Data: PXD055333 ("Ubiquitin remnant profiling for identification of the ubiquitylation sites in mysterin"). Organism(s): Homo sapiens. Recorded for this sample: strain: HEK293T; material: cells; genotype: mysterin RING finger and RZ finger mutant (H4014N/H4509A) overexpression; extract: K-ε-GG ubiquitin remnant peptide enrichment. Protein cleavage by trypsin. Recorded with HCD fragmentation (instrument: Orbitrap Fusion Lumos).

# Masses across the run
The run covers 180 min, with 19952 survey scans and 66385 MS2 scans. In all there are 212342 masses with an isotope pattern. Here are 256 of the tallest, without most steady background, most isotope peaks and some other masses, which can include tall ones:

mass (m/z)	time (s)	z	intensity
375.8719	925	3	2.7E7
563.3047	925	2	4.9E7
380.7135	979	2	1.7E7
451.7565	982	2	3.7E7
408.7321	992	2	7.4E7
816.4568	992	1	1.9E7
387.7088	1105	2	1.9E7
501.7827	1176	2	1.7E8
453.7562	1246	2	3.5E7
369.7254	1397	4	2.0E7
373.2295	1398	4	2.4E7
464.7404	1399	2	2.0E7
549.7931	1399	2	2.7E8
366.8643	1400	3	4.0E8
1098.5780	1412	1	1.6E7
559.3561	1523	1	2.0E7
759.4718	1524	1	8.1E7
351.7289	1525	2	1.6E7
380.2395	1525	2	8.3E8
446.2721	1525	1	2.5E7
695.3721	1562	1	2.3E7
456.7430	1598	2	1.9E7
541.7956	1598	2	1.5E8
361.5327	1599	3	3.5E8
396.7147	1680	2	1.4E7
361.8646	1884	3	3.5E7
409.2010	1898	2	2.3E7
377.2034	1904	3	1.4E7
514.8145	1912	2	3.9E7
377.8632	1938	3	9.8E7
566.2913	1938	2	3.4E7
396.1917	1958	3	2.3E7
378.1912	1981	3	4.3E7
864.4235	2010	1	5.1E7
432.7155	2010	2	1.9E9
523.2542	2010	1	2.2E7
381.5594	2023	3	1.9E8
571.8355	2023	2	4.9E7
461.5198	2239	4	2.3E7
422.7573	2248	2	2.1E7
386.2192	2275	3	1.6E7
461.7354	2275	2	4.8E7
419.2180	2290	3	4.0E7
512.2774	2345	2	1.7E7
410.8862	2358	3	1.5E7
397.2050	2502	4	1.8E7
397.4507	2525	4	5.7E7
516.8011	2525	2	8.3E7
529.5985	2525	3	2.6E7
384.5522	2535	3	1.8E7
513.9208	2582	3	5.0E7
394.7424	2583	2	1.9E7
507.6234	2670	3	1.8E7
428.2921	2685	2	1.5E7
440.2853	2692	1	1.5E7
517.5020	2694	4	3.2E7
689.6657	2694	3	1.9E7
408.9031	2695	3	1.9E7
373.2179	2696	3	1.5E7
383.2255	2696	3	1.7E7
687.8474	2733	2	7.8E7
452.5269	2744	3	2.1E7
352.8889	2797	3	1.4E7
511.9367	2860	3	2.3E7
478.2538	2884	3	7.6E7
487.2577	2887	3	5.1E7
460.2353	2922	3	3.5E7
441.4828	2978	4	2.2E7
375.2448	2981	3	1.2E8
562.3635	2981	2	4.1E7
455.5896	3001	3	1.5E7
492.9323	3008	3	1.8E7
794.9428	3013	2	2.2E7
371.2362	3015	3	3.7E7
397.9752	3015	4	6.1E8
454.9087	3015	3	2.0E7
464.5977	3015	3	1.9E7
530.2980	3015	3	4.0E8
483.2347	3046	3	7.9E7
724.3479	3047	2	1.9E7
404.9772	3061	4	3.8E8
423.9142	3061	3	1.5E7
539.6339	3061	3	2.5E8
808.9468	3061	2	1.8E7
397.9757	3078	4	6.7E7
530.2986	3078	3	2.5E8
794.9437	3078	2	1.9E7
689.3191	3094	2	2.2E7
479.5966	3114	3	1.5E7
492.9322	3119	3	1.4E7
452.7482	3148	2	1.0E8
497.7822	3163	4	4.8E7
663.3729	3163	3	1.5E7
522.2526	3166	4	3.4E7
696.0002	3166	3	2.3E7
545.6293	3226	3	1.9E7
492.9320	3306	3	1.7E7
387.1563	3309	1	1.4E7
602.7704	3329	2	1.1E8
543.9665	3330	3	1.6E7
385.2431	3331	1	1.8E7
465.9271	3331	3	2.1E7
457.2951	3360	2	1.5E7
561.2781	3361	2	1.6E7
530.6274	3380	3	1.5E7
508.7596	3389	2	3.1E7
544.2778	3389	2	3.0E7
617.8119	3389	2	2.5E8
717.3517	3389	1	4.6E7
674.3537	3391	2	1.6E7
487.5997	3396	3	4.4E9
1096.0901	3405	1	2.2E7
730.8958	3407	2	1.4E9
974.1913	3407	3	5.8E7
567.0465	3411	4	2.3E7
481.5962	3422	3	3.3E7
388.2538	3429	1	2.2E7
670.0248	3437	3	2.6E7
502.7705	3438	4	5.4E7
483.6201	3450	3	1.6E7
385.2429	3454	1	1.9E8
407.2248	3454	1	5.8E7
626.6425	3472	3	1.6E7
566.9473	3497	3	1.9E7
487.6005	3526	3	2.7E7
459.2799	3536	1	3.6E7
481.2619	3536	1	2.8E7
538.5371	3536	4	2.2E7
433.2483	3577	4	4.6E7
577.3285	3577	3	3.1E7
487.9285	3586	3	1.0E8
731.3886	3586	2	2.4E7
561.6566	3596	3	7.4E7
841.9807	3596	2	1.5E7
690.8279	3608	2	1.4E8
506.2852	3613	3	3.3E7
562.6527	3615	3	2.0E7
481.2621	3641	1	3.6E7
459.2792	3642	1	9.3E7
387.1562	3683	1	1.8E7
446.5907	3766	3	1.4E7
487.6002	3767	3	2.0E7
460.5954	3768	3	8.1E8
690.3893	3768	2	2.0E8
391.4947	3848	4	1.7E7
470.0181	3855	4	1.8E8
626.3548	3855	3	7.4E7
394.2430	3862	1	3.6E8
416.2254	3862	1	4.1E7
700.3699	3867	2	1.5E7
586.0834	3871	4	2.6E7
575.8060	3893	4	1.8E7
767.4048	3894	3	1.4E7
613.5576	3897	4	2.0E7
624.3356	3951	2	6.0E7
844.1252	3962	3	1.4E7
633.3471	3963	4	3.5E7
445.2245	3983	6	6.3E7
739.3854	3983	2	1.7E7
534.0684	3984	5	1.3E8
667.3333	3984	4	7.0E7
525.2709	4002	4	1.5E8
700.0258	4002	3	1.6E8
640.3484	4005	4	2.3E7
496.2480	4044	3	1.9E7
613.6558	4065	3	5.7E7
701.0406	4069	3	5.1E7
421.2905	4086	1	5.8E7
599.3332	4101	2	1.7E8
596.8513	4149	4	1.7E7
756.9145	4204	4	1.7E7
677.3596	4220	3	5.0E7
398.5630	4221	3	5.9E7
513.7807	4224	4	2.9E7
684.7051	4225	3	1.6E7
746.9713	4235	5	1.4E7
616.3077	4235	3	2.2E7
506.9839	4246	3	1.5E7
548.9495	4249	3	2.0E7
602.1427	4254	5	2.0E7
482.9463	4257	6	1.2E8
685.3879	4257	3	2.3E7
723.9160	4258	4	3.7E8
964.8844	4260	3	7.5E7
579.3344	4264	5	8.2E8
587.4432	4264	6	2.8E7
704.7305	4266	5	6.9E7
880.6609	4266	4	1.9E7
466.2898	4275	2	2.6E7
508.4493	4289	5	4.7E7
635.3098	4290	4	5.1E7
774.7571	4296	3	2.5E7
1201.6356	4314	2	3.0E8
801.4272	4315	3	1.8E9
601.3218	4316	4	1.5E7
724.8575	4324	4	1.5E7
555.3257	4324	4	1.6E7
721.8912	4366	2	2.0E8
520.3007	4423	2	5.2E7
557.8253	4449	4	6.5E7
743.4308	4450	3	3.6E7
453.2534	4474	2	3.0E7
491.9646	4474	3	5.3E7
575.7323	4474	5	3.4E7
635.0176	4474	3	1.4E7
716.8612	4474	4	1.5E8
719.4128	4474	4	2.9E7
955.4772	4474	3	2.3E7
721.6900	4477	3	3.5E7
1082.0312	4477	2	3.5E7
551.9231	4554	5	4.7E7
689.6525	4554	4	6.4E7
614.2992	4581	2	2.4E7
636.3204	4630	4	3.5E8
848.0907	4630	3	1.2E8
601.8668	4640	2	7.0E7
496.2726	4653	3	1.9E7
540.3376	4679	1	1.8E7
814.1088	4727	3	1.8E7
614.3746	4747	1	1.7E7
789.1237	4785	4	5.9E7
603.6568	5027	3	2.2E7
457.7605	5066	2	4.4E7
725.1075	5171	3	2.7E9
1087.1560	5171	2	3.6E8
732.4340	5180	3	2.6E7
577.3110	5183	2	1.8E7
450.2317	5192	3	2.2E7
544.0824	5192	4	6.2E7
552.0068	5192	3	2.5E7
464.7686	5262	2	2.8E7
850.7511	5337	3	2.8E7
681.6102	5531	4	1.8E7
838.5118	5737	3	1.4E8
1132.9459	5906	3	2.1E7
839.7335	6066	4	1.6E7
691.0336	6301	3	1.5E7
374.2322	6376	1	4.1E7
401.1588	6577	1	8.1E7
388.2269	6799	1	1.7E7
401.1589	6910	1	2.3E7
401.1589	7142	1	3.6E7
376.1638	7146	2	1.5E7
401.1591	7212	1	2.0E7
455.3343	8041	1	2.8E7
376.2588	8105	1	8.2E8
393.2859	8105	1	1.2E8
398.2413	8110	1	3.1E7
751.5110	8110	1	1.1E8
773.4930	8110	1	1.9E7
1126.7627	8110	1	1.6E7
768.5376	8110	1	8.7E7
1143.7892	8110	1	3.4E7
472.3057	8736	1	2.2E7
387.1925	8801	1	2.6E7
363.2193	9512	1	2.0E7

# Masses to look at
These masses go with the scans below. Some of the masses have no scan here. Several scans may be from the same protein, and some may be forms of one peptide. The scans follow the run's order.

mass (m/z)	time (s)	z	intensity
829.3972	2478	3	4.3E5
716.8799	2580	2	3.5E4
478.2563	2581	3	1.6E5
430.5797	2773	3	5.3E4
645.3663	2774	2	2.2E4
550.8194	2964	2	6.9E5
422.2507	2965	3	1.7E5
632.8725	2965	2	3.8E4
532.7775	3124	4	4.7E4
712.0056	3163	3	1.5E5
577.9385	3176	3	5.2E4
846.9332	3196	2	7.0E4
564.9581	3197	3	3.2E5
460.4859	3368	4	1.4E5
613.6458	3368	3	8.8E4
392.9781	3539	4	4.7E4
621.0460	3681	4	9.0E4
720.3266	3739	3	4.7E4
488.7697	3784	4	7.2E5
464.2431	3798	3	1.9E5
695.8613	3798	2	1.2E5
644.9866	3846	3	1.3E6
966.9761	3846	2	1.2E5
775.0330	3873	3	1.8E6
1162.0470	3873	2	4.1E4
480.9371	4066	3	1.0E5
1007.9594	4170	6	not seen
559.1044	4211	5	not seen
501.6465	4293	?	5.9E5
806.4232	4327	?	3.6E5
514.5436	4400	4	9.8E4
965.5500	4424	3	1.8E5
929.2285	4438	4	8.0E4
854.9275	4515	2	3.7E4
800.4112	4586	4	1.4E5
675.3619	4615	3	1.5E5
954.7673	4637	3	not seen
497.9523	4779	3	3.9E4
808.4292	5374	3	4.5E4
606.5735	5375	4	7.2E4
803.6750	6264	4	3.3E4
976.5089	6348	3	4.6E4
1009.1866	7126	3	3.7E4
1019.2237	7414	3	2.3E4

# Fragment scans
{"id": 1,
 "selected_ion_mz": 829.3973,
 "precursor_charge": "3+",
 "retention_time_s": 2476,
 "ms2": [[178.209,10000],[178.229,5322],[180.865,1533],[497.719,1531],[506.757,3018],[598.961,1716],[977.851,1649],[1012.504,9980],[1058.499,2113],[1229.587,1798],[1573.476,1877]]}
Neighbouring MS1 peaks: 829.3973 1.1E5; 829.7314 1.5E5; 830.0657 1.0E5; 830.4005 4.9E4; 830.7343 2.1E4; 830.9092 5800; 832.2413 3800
Peptide call: AGK[GG]EESGVSVSNSQPTNESHSIK
Conf.: 60%
Alternative assignments: none in contention
Protein: Equilibrative nucleoside transporter 1 (SLC29A1, Q99808), if the peptide is right
Assigned peaks:
- y9, 1012.504
- y9++, 506.757
- b10, 1058.499

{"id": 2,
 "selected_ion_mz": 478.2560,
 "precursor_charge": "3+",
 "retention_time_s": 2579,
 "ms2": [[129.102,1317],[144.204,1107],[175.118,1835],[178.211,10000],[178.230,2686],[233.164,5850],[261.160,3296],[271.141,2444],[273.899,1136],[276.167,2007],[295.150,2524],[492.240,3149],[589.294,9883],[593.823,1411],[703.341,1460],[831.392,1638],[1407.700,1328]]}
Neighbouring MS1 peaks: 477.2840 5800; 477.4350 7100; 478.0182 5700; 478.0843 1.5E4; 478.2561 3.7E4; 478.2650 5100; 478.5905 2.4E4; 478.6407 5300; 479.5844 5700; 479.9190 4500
Peptide call: FLVK[GG]QNPSETR
Conf.: 99%
Alternative assignments: none in contention
Protein: Centriolar coiled-coil protein of 110 kDa (CCP110, O43303)
Assigned peaks:
- y1, 175.118
- y2, 276.167
- y4, 492.240
- y5, 589.294
- y5++, 295.150
- y6, 703.341
- y7, 831.392
- b2, 261.160
- a2, 233.164

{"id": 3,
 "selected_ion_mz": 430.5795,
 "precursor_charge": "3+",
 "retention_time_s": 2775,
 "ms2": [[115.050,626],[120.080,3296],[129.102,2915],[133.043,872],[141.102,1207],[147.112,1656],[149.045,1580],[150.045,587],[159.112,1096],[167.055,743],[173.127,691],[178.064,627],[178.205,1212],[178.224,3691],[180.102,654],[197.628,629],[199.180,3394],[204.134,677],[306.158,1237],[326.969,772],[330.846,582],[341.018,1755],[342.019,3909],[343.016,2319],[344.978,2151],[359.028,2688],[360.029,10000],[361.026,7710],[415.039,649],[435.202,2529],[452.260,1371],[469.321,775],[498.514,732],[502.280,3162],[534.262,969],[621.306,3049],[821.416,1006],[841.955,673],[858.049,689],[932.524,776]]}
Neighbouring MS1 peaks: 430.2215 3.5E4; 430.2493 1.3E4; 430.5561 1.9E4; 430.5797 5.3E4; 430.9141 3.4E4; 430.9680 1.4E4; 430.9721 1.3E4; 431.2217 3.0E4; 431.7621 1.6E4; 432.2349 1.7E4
Peptide call: LIK[GG]SISVC[Carbamidomethyl]QK
Conf.: 98%
Alternative assignments: none in contention
Protein: Protein regulator of cytokinesis 1 (PRC1, O43663)
Assigned peaks:
- y1, 147.112
- y3, 435.202
- y4, 534.262
- y5, 621.306
- y7, 821.416
- b3, 469.321
- y1-H2O, 129.102
- a2, 199.180
- imm. C(cam), 133.043

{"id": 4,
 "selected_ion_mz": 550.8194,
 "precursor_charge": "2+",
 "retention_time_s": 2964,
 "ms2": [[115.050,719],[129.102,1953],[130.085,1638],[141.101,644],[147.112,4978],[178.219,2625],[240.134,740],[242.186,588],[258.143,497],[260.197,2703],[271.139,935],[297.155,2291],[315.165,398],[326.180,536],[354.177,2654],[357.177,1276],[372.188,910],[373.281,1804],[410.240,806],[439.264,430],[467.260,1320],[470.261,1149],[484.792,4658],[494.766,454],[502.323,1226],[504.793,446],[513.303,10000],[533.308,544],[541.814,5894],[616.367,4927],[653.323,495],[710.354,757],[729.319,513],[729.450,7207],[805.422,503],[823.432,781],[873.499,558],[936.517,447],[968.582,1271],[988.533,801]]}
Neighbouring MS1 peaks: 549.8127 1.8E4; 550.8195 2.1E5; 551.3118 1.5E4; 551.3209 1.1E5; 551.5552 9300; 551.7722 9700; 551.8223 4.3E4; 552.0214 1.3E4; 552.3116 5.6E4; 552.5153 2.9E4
Peptide call: EK[GG]LNEILK
Conf.: 45%
Alternative assignments: K[GG]ELNEILK (prob. 30%)
Assigned peaks, taking the likeliest candidate:
- y1, 147.112
- y2, 260.197
- y3, 373.281
- y4, 502.323
- y5, 616.367
- y6, 729.450
- b2, 372.188
- y1-H2O, 129.102
- y1-NH3, 130.085
- y2-H2O, 242.186
- b2-H2O, 354.177
- b3-H2O, 467.260
- b6-H2O, 823.432
- b7-H2O, 936.517
- precursor-H2O++, 541.814
- internal LNE, 357.177
- internal LNEI, 470.261

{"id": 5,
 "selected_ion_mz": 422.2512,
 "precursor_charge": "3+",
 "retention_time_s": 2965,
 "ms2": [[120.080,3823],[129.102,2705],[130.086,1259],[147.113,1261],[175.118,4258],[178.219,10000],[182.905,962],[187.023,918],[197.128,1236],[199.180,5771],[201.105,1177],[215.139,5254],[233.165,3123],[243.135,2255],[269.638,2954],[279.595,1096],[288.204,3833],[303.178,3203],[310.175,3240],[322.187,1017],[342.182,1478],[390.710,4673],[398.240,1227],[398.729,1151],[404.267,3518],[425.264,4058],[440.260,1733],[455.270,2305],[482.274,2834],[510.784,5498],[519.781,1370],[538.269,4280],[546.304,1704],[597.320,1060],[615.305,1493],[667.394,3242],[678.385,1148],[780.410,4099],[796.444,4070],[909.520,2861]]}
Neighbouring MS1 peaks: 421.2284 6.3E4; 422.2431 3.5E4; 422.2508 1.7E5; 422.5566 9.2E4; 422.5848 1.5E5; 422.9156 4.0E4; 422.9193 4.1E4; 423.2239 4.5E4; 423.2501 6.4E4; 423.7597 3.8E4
Peptide call: LLELEK[GG]HIR
Conf.: 99%
Alternative assignments: none in contention
Protein: 3-keto-steroid reductase/17-beta-hydroxysteroid dehydrogenase 7 (HSD17B7, P56937)
Assigned peaks:
- y1, 175.118
- y2, 288.204
- y3, 425.264
- y4, 667.394
- y5, 796.444
- y5++, 398.729
- y6, 909.520
- y6++, 455.270
- y7++, 519.781
- y7-H2O++, 510.784
- a2, 199.180

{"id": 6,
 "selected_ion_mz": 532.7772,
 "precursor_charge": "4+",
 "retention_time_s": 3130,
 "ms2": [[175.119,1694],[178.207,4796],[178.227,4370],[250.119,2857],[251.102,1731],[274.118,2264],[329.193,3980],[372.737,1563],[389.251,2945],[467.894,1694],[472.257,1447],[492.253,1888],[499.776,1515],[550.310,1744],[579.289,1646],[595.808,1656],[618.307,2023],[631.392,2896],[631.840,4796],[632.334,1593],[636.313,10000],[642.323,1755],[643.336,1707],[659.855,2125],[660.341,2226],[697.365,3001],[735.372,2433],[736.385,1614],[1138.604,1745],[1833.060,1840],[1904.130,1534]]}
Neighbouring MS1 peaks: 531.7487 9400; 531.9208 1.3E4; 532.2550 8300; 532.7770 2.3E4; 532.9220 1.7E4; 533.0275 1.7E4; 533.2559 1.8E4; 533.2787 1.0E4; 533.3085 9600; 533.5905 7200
Peptide call: KGVKIDK[GG]TDYMVGSYGPR
Conf.: 35%
Alternative assignments: K[GG]GVKIDKTDYMVGSYGPR (prob. 35%); KGVK[GG]IDKTDYMVGSYGPR (prob. 20%)
Protein: Rho GDP-dissociation inhibitor 1 (ARHGDIA, P52565)
Assigned peaks, taking the likeliest candidate:
- y1, 175.119
- y3, 329.193
- y4, 492.253
- y5, 579.289
- y6, 636.313
- y7, 735.372
- b9++, 550.310
- b10++, 631.840
- b11++, 697.365
- y6-H2O, 618.307
- internal SY, 251.102

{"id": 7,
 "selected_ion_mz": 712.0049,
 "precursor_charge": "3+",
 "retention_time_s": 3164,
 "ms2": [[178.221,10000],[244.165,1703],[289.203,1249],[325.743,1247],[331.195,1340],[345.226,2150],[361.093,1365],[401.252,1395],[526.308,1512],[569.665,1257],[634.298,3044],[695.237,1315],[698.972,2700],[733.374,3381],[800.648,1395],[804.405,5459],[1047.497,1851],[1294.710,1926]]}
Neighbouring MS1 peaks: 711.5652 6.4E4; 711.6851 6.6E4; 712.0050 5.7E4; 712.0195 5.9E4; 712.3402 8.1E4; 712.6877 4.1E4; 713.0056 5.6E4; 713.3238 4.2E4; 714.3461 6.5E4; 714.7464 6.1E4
Peptide call: QLEMQK[GG]SQNEAVC[Carbamidomethyl]EGLR
Conf.: 90%
Alternative assignments: none in contention
Protein: Protein regulator of cytokinesis 1 (PRC1, O43663)
Assigned peaks:
- y3, 345.226
- y5, 634.298
- y6, 733.374
- y7, 804.405
- y9, 1047.497

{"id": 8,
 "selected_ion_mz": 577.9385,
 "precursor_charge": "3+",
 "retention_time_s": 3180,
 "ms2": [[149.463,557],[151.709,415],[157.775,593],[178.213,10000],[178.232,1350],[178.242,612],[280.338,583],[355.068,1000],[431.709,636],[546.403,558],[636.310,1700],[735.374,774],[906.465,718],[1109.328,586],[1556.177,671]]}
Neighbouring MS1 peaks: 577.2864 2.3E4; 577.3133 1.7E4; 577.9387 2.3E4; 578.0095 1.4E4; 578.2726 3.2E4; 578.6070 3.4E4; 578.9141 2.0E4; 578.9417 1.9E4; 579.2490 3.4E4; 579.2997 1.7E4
Peptide call: IDK[GG]TDYM[Oxidation]VGSYGPR
Conf.: 60%
Alternative assignments: none in contention
Protein: Rho GDP-dissociation inhibitor 1 (ARHGDIA, P52565), if the peptide is right
Assigned peaks:
- y6, 636.310
- y7, 735.374

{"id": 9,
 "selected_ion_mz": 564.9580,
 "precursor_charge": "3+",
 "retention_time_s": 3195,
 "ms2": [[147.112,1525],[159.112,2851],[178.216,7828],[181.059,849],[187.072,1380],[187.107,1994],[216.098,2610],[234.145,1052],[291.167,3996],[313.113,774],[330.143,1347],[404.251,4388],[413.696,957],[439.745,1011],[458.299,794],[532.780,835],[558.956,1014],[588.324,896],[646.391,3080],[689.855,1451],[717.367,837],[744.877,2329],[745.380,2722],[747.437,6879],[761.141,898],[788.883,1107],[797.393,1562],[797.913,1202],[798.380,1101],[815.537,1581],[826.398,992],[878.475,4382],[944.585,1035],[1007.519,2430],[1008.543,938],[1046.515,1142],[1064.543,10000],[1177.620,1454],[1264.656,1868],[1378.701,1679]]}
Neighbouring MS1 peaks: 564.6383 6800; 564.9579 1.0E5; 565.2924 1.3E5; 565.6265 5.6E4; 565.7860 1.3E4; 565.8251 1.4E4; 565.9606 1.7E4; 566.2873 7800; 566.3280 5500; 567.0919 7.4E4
Peptide call: VSQNSLGEMTK[GG]LGSK
Conf.: 99%
Alternative assignments: none in contention
Protein: Kinase D-interacting substrate of 220 kDa (KIDINS220, Q9ULH0)
Assigned peaks:
- y1, 147.112
- y2, 234.145
- y3, 291.167
- y4, 404.251
- y5, 646.391
- y6, 747.437
- y7, 878.475
- y7++, 439.745
- y8, 1007.519
- y9, 1064.543
- y9++, 532.780
- y10, 1177.620
- y11, 1264.656
- y12, 1378.701
- y12++, 689.855
- y14++, 797.393
- b2, 187.107
- y13-H2O++, 744.877
- y13-NH3++, 745.380
- y14-NH3++, 788.883
- a2, 159.112
- precursor-H2O+++, 558.956
- internal GE, 187.072
- internal SQ, 216.098
- internal SQN, 330.143

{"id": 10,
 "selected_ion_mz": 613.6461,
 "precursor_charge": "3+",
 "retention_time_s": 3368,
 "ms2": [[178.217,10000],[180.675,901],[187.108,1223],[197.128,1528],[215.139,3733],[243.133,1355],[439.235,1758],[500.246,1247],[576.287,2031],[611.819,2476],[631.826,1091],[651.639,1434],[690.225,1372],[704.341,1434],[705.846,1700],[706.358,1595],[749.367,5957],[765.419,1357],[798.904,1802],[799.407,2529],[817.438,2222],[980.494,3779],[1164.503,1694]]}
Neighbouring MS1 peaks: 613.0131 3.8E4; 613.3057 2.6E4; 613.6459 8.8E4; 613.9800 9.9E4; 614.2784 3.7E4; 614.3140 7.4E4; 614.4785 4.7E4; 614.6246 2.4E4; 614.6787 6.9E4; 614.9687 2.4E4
Peptide call: EIVSGMK[GG]YIQHTYR
Conf.: 99%
Alternative assignments: none in contention
Protein: Rho GDP-dissociation inhibitor 1 (ARHGDIA, P52565)
Assigned peaks:
- y3, 439.235
- y4, 576.287
- y5, 704.341
- y6, 817.438
- y7, 980.494
- y8++, 611.819
- y10++, 705.846
- y11++, 749.367
- y12++, 798.904
- b2, 243.133
- y6-H2O, 799.407
- a2, 215.139
- internal VS, 187.108

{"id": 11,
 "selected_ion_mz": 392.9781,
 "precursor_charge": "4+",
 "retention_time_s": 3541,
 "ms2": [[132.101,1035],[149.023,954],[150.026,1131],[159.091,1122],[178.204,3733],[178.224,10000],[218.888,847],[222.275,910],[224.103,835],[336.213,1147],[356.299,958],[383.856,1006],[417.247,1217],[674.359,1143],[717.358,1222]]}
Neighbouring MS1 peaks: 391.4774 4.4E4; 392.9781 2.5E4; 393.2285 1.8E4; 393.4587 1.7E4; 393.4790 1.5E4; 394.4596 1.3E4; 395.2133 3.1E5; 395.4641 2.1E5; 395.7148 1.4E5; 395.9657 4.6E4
Peptide call: K[GG]KSGALPVAWLER
Conf.: 35%
Alternative assignments: KK[GG]SGALPVAWLER (prob. 20%)
Protein: GPI-anchor transamidase component GPAA1 (GPAA1, O43292), if the peptide is right
Assigned peaks, taking the likeliest candidate:
- y3, 417.247
- y5, 674.359
- imm. W, 159.091

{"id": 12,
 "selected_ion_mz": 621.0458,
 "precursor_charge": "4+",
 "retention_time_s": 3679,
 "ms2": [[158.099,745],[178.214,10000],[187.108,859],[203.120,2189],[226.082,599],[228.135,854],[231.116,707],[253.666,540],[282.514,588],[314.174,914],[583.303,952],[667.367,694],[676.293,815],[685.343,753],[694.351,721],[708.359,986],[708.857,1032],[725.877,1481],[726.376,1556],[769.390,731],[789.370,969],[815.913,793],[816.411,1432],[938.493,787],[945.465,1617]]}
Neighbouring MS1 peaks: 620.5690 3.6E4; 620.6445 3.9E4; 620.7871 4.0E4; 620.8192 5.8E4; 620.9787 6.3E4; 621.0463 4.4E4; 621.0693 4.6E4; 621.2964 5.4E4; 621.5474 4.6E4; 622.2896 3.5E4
Peptide call: VQGVDPGC[Carbamidomethyl]MSPDVK[GG]NSIHVGDR
Conf.: 60%
Alternative assignments: none in contention
Protein: LIM domain kinase 1 (LIMK1, P53667), if the peptide is right
Assigned peaks:
- y5, 583.303
- y12++, 725.877
- y13++, 769.390
- b2, 228.135
- y12++ iso1, 726.376

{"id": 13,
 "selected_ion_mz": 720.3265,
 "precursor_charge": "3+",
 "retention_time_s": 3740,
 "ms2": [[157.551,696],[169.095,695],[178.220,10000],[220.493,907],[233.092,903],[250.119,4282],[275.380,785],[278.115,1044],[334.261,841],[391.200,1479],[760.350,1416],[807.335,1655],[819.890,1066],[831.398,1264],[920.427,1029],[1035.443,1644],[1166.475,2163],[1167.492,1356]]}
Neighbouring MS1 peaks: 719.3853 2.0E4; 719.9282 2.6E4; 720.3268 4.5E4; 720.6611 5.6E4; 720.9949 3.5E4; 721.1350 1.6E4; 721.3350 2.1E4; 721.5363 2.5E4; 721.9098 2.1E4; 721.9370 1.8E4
Peptide call: NYIMTQK[GG]MDLDEDTAEK
Conf.: 90%
Alternative assignments: none in contention
Protein: 3-keto-steroid reductase/17-beta-hydroxysteroid dehydrogenase 7 (HSD17B7, P56937)
Assigned peaks:
- y7, 807.335
- y8, 920.427
- y9, 1035.443
- y10, 1166.475
- b2, 278.115
- b3, 391.200
- a2, 250.119

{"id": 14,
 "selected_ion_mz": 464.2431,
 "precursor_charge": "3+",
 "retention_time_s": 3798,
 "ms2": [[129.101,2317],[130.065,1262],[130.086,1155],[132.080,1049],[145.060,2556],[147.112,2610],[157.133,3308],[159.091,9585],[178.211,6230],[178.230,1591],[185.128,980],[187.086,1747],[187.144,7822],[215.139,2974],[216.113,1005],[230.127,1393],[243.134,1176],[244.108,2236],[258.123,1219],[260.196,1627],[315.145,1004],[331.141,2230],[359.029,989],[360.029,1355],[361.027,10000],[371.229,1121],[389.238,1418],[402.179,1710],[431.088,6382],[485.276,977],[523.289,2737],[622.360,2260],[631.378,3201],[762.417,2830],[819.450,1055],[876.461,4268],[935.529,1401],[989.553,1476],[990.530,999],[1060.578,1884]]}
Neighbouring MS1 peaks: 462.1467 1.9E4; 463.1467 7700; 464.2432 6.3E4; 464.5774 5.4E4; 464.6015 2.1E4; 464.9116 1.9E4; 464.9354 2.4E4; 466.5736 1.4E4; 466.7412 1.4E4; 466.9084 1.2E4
Peptide call: SGWALNMK[GG]ELK
Conf.: 99%
Alternative assignments: none in contention
Protein: Tyrosine-protein kinase CSK (CSK, P41240)
Assigned peaks:
- y1, 147.112
- y2, 260.196
- y3, 389.238
- y4, 631.378
- y5, 762.417
- y6, 876.461
- y7, 989.553
- y8, 1060.578
- b2, 145.060
- b3, 331.141
- b4, 402.179
- y1-H2O, 129.101
- y1-NH3, 130.086
- y3-H2O, 371.229
- internal GWA, 315.145
- imm. W, 159.091

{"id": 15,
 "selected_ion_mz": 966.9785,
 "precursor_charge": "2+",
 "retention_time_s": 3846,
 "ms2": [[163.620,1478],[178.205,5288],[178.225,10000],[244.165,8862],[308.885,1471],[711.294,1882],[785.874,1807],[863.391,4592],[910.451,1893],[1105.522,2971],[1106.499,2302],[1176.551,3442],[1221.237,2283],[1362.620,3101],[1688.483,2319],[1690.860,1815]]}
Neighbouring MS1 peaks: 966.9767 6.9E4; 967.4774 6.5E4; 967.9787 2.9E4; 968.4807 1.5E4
Peptide call: ISK[GG]QWAEIGFQGDDPK
Conf.: 90%
Alternative assignments: none in contention
Protein: ELMO domain-containing protein 2 (ELMOD2, Q8IZ81)
Assigned peaks:
- y2, 244.165
- y8, 863.391
- y10, 1105.522
- y11, 1176.551
- y12, 1362.620
- y15++, 910.451

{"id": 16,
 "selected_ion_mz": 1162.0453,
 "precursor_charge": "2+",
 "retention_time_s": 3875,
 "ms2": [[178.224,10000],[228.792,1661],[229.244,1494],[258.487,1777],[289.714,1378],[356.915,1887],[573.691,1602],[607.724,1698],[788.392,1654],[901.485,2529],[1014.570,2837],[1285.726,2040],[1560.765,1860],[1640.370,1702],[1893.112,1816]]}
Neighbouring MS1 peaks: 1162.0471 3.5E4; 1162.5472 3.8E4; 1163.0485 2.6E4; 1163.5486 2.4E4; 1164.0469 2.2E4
Peptide call: MLGETC[Carbamidomethyl]ADC[Carbamidomethyl]GTILLQDK[GG]QR
Conf.: 90%
Alternative assignments: none in contention
Protein: Protein ZNRD2 (ZNRD2, O60232)
Assigned peaks:
- y5, 788.392
- y6, 901.485
- y7, 1014.570
- y10, 1285.726
- y12, 1560.765

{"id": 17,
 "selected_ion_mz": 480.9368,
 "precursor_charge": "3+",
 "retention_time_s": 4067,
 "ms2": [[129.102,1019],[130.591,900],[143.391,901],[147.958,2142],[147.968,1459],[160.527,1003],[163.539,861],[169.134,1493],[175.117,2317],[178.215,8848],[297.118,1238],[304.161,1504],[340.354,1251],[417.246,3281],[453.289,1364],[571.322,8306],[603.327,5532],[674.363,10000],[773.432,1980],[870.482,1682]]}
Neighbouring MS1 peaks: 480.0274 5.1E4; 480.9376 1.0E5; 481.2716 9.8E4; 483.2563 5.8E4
Peptide call: K[GG]SGALPVAWLER
Conf.: 99%
Alternative assignments: none in contention
Protein: GPI-anchor transamidase component GPAA1 (GPAA1, O43292)
Assigned peaks:
- y1, 175.117
- y2, 304.161
- y3, 417.246
- y4, 603.327
- y5, 674.363
- y6, 773.432
- y7, 870.482
- b5, 571.322

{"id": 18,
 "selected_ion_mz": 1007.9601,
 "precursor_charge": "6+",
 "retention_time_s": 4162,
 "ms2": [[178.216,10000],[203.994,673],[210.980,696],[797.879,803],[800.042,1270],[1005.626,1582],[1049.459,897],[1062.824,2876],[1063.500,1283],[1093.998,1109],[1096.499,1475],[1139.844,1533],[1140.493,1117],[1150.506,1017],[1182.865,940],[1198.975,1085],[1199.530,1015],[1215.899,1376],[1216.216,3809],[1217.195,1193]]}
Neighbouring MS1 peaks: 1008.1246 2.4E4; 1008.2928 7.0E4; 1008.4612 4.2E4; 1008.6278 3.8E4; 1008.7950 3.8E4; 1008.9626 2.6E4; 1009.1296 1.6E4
Peptide call: unassigned

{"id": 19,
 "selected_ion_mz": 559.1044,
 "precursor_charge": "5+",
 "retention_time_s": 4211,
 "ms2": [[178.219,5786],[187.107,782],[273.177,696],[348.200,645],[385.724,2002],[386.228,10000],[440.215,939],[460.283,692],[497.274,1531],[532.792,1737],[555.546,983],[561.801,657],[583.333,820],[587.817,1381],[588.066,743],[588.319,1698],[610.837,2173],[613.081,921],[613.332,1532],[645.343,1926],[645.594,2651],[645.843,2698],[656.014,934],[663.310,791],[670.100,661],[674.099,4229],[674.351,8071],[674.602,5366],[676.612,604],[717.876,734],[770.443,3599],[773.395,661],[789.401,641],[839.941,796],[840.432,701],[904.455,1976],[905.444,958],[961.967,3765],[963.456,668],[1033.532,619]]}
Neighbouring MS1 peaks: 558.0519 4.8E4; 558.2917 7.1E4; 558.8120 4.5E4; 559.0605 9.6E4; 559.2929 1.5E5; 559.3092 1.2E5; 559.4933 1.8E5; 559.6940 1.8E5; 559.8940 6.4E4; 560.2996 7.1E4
Peptide call: unassigned

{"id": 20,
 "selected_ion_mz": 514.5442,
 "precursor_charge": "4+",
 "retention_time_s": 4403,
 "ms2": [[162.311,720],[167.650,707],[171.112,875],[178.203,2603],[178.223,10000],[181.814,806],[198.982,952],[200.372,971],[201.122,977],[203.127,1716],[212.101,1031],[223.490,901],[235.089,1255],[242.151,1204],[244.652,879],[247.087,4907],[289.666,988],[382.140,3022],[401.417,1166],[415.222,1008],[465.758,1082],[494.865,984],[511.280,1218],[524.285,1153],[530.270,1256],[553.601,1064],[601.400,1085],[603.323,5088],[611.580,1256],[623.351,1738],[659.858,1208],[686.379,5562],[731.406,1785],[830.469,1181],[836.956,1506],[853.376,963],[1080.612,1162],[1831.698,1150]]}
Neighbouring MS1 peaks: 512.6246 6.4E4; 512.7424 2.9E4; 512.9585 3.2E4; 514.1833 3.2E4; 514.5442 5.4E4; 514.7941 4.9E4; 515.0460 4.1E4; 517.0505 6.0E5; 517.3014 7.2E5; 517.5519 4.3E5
Peptide call: VLGLAMVPGHHIVSIEVQR
Conf.: 90%
Alternative assignments: none in contention
Protein: N-alpha-acetyltransferase 38, NatC auxiliary subunit (NAA38, Q9BRA0)
Assigned peaks:
- y6, 731.406
- y7, 830.469
- y9, 1080.612
- y12++, 686.379
- y15++, 836.956

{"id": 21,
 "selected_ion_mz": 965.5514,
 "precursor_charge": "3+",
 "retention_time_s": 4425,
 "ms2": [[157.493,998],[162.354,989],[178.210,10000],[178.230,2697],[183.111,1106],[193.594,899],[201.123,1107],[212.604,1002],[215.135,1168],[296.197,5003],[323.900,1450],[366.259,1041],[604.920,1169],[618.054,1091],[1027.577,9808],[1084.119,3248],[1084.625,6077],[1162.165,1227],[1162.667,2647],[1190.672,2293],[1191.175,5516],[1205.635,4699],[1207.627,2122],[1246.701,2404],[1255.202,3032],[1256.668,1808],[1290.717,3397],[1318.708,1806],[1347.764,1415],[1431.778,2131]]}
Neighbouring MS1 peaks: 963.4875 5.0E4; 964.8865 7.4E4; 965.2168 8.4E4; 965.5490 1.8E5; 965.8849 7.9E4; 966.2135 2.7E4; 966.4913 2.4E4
Peptide call: unidentified

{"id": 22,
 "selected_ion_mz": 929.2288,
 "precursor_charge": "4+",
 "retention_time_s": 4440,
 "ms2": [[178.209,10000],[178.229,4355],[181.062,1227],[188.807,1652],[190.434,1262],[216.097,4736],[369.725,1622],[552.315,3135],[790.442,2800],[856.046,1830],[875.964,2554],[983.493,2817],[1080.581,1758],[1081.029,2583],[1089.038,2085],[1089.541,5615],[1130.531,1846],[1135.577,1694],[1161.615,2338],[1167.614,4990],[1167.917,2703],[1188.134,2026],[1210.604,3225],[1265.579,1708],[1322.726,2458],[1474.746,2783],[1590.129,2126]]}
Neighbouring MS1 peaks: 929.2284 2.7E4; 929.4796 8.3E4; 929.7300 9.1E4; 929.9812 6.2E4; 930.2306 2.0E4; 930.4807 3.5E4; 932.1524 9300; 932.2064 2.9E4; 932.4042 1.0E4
Peptide call: SQPLQNVSTVLQK[GG]PNPLYNQNTDMVQK[GG]SVSK
Conf.: 20%
Alternative assignments: SQPLQNVSTVLQK[GG]PNPLYNQNTDMVQKSVSK[GG] (prob. 5%)
Protein: Isoform 2 of Clathrin interactor 1 (CLINT1, Q14677-2), if the peptide is right
Assigned peaks, taking the likeliest candidate:
- y6, 790.442
- y9, 1135.577
- y16++, 983.493
- y18++, 1089.038
- b2, 216.097
- internal PLQNV, 552.315

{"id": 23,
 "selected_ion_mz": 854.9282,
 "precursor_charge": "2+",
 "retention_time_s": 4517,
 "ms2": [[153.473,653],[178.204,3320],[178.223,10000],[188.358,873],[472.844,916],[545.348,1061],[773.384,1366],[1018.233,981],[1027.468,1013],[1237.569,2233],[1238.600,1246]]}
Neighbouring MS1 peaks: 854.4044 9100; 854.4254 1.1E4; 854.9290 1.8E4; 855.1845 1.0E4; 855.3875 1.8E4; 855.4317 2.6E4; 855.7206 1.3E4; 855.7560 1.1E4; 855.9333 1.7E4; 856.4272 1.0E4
Peptide call: SLTAVFMWPGK[GG]DSR
Conf.: 60%
Alternative assignments: none in contention
Protein: Equilibrative nucleoside transporter 1 (SLC29A1, Q99808), if the peptide is right
Assigned peaks:
- y6, 773.384
- y9, 1237.569

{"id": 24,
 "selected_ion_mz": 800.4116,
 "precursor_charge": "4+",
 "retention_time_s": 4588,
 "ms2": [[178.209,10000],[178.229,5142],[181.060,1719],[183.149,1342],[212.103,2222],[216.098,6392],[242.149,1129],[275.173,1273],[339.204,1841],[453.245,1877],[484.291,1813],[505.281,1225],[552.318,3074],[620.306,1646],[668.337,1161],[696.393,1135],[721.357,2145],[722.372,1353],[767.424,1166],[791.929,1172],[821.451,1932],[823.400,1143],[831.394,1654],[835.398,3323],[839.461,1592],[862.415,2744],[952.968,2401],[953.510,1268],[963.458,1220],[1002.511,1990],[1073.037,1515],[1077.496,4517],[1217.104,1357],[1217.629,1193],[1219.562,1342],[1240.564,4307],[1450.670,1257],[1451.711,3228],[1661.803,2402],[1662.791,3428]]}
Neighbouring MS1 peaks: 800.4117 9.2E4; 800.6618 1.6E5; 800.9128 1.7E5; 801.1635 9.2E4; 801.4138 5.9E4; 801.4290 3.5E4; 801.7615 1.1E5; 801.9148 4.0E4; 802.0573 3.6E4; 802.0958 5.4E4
Peptide call: SQPLQNVSTVLQK[GG]PNPLYNQNTDMVQK
Conf.: 90%
Alternative assignments: none in contention
Protein: Isoform 2 of Clathrin interactor 1 (CLINT1, Q14677-2)
Assigned peaks:
- y2, 275.173
- y4, 505.281
- y5, 620.306
- y6, 721.357
- y7, 835.398
- y8, 963.458
- y9, 1077.496
- y10, 1240.564
- y14, 1661.803
- y14++, 831.394
- y17++, 1073.037
- y24++++, 722.372
- b2, 216.098
- b6, 668.337
- internal QPL, 339.204
- internal PLQN, 453.245
- internal LQK[GG], 484.291
- internal PLQNV, 552.318

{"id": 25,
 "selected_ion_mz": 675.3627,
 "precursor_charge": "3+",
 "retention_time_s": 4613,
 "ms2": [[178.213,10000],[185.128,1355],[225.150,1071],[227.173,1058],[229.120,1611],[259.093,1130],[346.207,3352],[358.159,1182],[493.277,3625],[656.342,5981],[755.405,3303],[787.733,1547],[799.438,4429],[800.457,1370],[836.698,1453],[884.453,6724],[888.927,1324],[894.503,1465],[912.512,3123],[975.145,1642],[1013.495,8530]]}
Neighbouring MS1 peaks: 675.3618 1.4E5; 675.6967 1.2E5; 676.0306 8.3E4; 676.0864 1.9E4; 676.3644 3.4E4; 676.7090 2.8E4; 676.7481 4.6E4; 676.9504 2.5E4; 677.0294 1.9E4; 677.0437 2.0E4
Peptide call: IAEK[GG]TAALVEEVYFAQK
Conf.: 99%
Alternative assignments: none in contention
Protein: Mirror-image polydactyly gene 1 protein (MIPOL1, Q8TD10)
Assigned peaks:
- y3, 346.207
- y4, 493.277
- y5, 656.342
- y6, 755.405
- y7, 884.453
- y8, 1013.495
- b2, 185.128
- b7, 799.438
- b8, 912.512
- b8-H2O, 894.503
- internal VE, 229.120
- internal EE, 259.093
- internal VEE, 358.159

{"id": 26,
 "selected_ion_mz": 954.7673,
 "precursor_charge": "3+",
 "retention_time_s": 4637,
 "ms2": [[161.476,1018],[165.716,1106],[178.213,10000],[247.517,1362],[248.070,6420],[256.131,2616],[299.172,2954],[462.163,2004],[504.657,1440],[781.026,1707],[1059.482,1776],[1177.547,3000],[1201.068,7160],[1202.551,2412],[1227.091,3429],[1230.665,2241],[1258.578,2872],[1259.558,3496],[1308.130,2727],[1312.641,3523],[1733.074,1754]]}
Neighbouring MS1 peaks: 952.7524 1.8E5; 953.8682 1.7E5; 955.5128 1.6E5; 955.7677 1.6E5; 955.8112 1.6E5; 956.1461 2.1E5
Peptide call: SC[Carbamidomethyl]VDPWLSEHC[Carbamidomethyl]TC[Carbamidomethyl]PMC[Carbamidomethyl]K[GG]LNILK
Conf.: 50%
Alternative assignments: SC[Carbamidomethyl]VDPWLSEHC[Carbamidomethyl]TC[Carbamidomethyl]PMC[Carbamidomethyl]KLNILK[GG] (prob. 10%)
Protein: E3 ubiquitin-protein ligase RNF130 (RNF130, Q86XS8), if the peptide is right
Assigned peaks, taking the likeliest candidate:
- y9, 1230.665
- y16++, 1059.482
- y18++, 1201.068
- y19++, 1258.578
- y20++, 1308.130
- b2, 248.070
- b4, 462.163

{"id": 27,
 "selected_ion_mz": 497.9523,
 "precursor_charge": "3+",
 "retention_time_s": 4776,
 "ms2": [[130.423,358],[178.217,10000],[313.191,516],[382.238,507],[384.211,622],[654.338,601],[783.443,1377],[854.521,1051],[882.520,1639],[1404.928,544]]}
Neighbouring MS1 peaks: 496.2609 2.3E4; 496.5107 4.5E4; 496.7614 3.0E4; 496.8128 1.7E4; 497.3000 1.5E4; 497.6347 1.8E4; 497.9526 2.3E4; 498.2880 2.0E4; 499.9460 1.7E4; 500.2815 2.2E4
Peptide call: QALIWLLGVHGER
Conf.: 90%
Alternative assignments: none in contention
Protein: AP-4 complex subunit beta-1 (AP4B1, Q9Y6B7)
Assigned peaks:
- y6, 654.338
- y7++, 384.211
- b3, 313.191

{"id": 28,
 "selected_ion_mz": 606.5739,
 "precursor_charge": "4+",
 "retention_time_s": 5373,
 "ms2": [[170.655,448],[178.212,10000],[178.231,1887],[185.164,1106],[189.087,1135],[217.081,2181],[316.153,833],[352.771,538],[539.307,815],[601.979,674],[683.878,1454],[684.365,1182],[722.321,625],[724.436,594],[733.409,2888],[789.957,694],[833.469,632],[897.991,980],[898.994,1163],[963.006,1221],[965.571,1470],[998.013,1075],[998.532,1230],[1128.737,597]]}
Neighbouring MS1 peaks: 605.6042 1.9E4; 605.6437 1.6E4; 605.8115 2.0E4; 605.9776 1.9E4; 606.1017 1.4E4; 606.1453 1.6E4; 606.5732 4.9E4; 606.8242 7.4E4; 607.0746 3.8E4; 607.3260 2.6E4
Peptide call: SEVLAEESIVC[Carbamidomethyl]LQK[GG]ALNHLR
Conf.: 99%
Alternative assignments: none in contention
Protein: Protein regulator of cytokinesis 1 (PRC1, O43663)
Assigned peaks:
- y4, 539.307
- y7, 965.571
- y10++, 683.878
- y11++, 733.409
- y12++, 789.957
- y13++, 833.469
- y14++, 897.991
- b2, 217.081
- b3, 316.153
- a2, 189.087

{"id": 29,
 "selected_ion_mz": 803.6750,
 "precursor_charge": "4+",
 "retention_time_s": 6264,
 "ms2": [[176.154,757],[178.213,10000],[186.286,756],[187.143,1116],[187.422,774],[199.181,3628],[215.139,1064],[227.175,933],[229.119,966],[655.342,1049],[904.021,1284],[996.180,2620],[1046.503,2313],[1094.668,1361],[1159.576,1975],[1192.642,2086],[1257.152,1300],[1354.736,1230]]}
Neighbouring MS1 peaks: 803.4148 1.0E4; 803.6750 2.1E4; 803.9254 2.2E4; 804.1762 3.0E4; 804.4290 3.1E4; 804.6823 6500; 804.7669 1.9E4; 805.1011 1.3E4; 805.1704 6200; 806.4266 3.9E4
Peptide call: LLGMGDIEGLIDKVNELK[GG]LDDNEALIEK
Conf.: 40%
Alternative assignments: LLGMGDIEGLIDK[GG]VNELKLDDNEALIEK (prob. 20%)
Protein: Signal recognition particle subunit SRP54 (SRP54, P61011), if the peptide is right
Assigned peaks, taking the likeliest candidate:
- y9, 1046.503
- y10, 1159.576
- b2, 227.175
- a2, 199.181

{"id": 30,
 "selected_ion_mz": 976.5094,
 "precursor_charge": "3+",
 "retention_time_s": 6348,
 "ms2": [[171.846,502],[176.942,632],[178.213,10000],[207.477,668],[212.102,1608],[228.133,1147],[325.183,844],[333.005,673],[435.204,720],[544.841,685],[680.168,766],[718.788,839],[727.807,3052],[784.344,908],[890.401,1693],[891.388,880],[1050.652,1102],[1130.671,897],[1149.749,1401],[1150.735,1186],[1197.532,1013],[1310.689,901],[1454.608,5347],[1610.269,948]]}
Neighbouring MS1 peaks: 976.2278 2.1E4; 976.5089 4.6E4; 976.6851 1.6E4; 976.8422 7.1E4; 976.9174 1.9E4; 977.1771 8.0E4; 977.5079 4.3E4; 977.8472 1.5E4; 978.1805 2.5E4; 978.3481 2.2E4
Peptide call: LNILK[GG]ALGIVPNLPC[Carbamidomethyl]TDNVAFDMER
Conf.: 90%
Alternative assignments: none in contention
Protein: E3 ubiquitin-protein ligase RNF130 (RNF130, Q86XS8)
Assigned peaks:
- y3, 435.204
- y10, 1197.532
- y12, 1454.608
- y12++, 727.807
- y13++, 784.344
- b2, 228.133
- b9, 1050.652
- b10, 1149.749
- y12-H2O++, 718.788
- internal PN, 212.102

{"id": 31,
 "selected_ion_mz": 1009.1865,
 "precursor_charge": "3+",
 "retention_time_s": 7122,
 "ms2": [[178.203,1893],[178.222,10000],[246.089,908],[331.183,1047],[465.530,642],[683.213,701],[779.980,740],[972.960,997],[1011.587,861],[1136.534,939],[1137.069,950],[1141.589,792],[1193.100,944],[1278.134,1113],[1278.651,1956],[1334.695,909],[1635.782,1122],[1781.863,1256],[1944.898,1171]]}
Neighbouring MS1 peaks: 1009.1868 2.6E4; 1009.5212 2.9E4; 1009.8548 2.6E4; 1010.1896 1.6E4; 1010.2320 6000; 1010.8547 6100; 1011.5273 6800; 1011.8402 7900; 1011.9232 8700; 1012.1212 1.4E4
Peptide call: GMGILGLINLVYFSENYTSEAHQILSR
Conf.: 60%
Alternative assignments: none in contention
Protein: ELMO domain-containing protein 2 (ELMOD2, Q8IZ81), if the peptide is right
Assigned peaks:
- y10, 1141.589
- y16, 1944.898
- y16++, 972.960
- b3, 246.089

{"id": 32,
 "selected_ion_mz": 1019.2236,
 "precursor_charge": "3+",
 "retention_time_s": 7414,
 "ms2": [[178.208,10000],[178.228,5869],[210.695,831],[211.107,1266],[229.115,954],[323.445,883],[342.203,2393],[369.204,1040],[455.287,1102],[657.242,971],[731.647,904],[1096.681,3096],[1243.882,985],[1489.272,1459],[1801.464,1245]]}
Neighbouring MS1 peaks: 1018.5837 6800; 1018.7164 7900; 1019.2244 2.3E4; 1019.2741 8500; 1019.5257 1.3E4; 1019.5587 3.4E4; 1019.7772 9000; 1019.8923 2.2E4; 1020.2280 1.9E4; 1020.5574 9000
Peptide call: [Acetyl]-SVLISQSVINYVEEENIPALK[GG]ALLEK
Conf.: 50%
Alternative assignments: [Acetyl]-SVLISQSVINYVEEENIPALKALLEK[GG] (prob. 10%)
Protein: Kinase D-interacting substrate of 220 kDa (KIDINS220, Q9ULH0), if the peptide is right
Assigned peaks, taking the likeliest candidate:
- y9, 1096.681
- b2, 229.115
- b3, 342.203
- b4, 455.287
- b2-H2O, 211.107

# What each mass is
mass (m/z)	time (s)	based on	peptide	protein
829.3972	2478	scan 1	AGK[GG]EESGVSVSNSQPTNESHSIK (uncertain)	SLC29A1, if the peptide is right
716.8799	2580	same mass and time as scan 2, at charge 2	FLVK[GG]QNPSETR	CCP110
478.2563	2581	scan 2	FLVK[GG]QNPSETR	CCP110
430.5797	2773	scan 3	LIK[GG]SISVC[Carbamidomethyl]QK	PRC1
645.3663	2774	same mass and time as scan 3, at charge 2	LIK[GG]SISVC[Carbamidomethyl]QK	PRC1
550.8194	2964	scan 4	EK[GG]LNEILK (only a guess)	-
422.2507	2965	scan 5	LLELEK[GG]HIR	HSD17B7
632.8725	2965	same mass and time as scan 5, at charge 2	LLELEK[GG]HIR	HSD17B7
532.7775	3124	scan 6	KGVKIDK[GG]TDYMVGSYGPR (site uncertain)	ARHGDIA
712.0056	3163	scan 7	QLEMQK[GG]SQNEAVC[Carbamidomethyl]EGLR	PRC1
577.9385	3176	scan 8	IDK[GG]TDYM[Oxidation]VGSYGPR (uncertain)	ARHGDIA, if the peptide is right
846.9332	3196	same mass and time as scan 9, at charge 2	VSQNSLGEMTK[GG]LGSK	KIDINS220
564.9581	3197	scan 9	VSQNSLGEMTK[GG]LGSK	KIDINS220
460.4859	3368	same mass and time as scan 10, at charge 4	EIVSGMK[GG]YIQHTYR	ARHGDIA
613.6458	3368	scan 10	EIVSGMK[GG]YIQHTYR	ARHGDIA
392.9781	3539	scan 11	K[GG]KSGALPVAWLER (only a guess)	GPAA1, if the peptide is right
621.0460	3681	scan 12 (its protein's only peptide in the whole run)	VQGVDPGC[Carbamidomethyl]MSPDVK[GG]NSIHVGDR (uncertain)	LIMK1, if the peptide is right (rests on one peptide)
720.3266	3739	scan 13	NYIMTQK[GG]MDLDEDTAEK	HSD17B7
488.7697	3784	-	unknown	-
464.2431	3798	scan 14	SGWALNMK[GG]ELK	CSK
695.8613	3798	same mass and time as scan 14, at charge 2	SGWALNMK[GG]ELK	CSK
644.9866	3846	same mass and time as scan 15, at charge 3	ISK[GG]QWAEIGFQGDDPK	ELMOD2
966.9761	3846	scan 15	ISK[GG]QWAEIGFQGDDPK	ELMOD2
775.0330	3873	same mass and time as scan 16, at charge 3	MLGETC[Carbamidomethyl]ADC[Carbamidomethyl]GTILLQDK[GG]QR	ZNRD2
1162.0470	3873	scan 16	MLGETC[Carbamidomethyl]ADC[Carbamidomethyl]GTILLQDK[GG]QR	ZNRD2
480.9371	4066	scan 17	K[GG]SGALPVAWLER	GPAA1
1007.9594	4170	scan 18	unknown	-
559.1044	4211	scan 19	unknown	-
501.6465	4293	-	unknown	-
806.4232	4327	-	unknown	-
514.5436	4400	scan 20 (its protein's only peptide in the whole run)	VLGLAMVPGHHIVSIEVQR	NAA38 (rests on one peptide)
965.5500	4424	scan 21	unknown	-
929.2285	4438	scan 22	SQPLQNVSTVLQK[GG]PNPLYNQNTDMVQK[GG]SVSK (only a guess)	CLINT1, if the peptide is right
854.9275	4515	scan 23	SLTAVFMWPGK[GG]DSR (uncertain)	SLC29A1, if the peptide is right
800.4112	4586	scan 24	SQPLQNVSTVLQK[GG]PNPLYNQNTDMVQK	CLINT1
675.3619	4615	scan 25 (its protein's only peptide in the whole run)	IAEK[GG]TAALVEEVYFAQK	MIPOL1 (rests on one peptide)
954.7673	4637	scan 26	SC[Carbamidomethyl]VDPWLSEHC[Carbamidomethyl]TC[Carbamidomethyl]PMC[Carbamidomethyl]K[GG]LNILK (uncertain)	RNF130, if the peptide is right
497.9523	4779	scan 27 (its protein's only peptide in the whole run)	QALIWLLGVHGER	AP4B1 (rests on one peptide)
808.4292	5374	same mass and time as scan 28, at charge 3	SEVLAEESIVC[Carbamidomethyl]LQK[GG]ALNHLR	PRC1
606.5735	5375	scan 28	SEVLAEESIVC[Carbamidomethyl]LQK[GG]ALNHLR	PRC1
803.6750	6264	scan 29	LLGMGDIEGLIDKVNELK[GG]LDDNEALIEK (only a guess)	SRP54, if the peptide is right
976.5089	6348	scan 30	LNILK[GG]ALGIVPNLPC[Carbamidomethyl]TDNVAFDMER	RNF130
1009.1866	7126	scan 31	GMGILGLINLVYFSENYTSEAHQILSR (uncertain)	ELMOD2, if the peptide is right
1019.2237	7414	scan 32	[Acetyl]-SVLISQSVINYVEEENIPALK[GG]ALLEK (only a guess)	KIDINS220, if the peptide is right

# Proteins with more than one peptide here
- Scans 3, 7 and 28: 3 peptides of Protein regulator of cytokinesis 1 (PRC1, O43663). These scans cover residues 4-23, 65-74 and 224-240 of its 620 residues.
- Scans 5 and 13: 2 peptides of 3-keto-steroid reductase/17-beta-hydroxysteroid dehydrogenase 7 (HSD17B7, P56937). These scans cover residues 295-311 and 316-324 of its 341 residues.
- Scans 6 and 10: 2 peptides of Rho GDP-dissociation inhibitor 1 (ARHGDIA, P52565). These scans cover residues 121-152 of its 204 residues. Scan 8 may belong here too.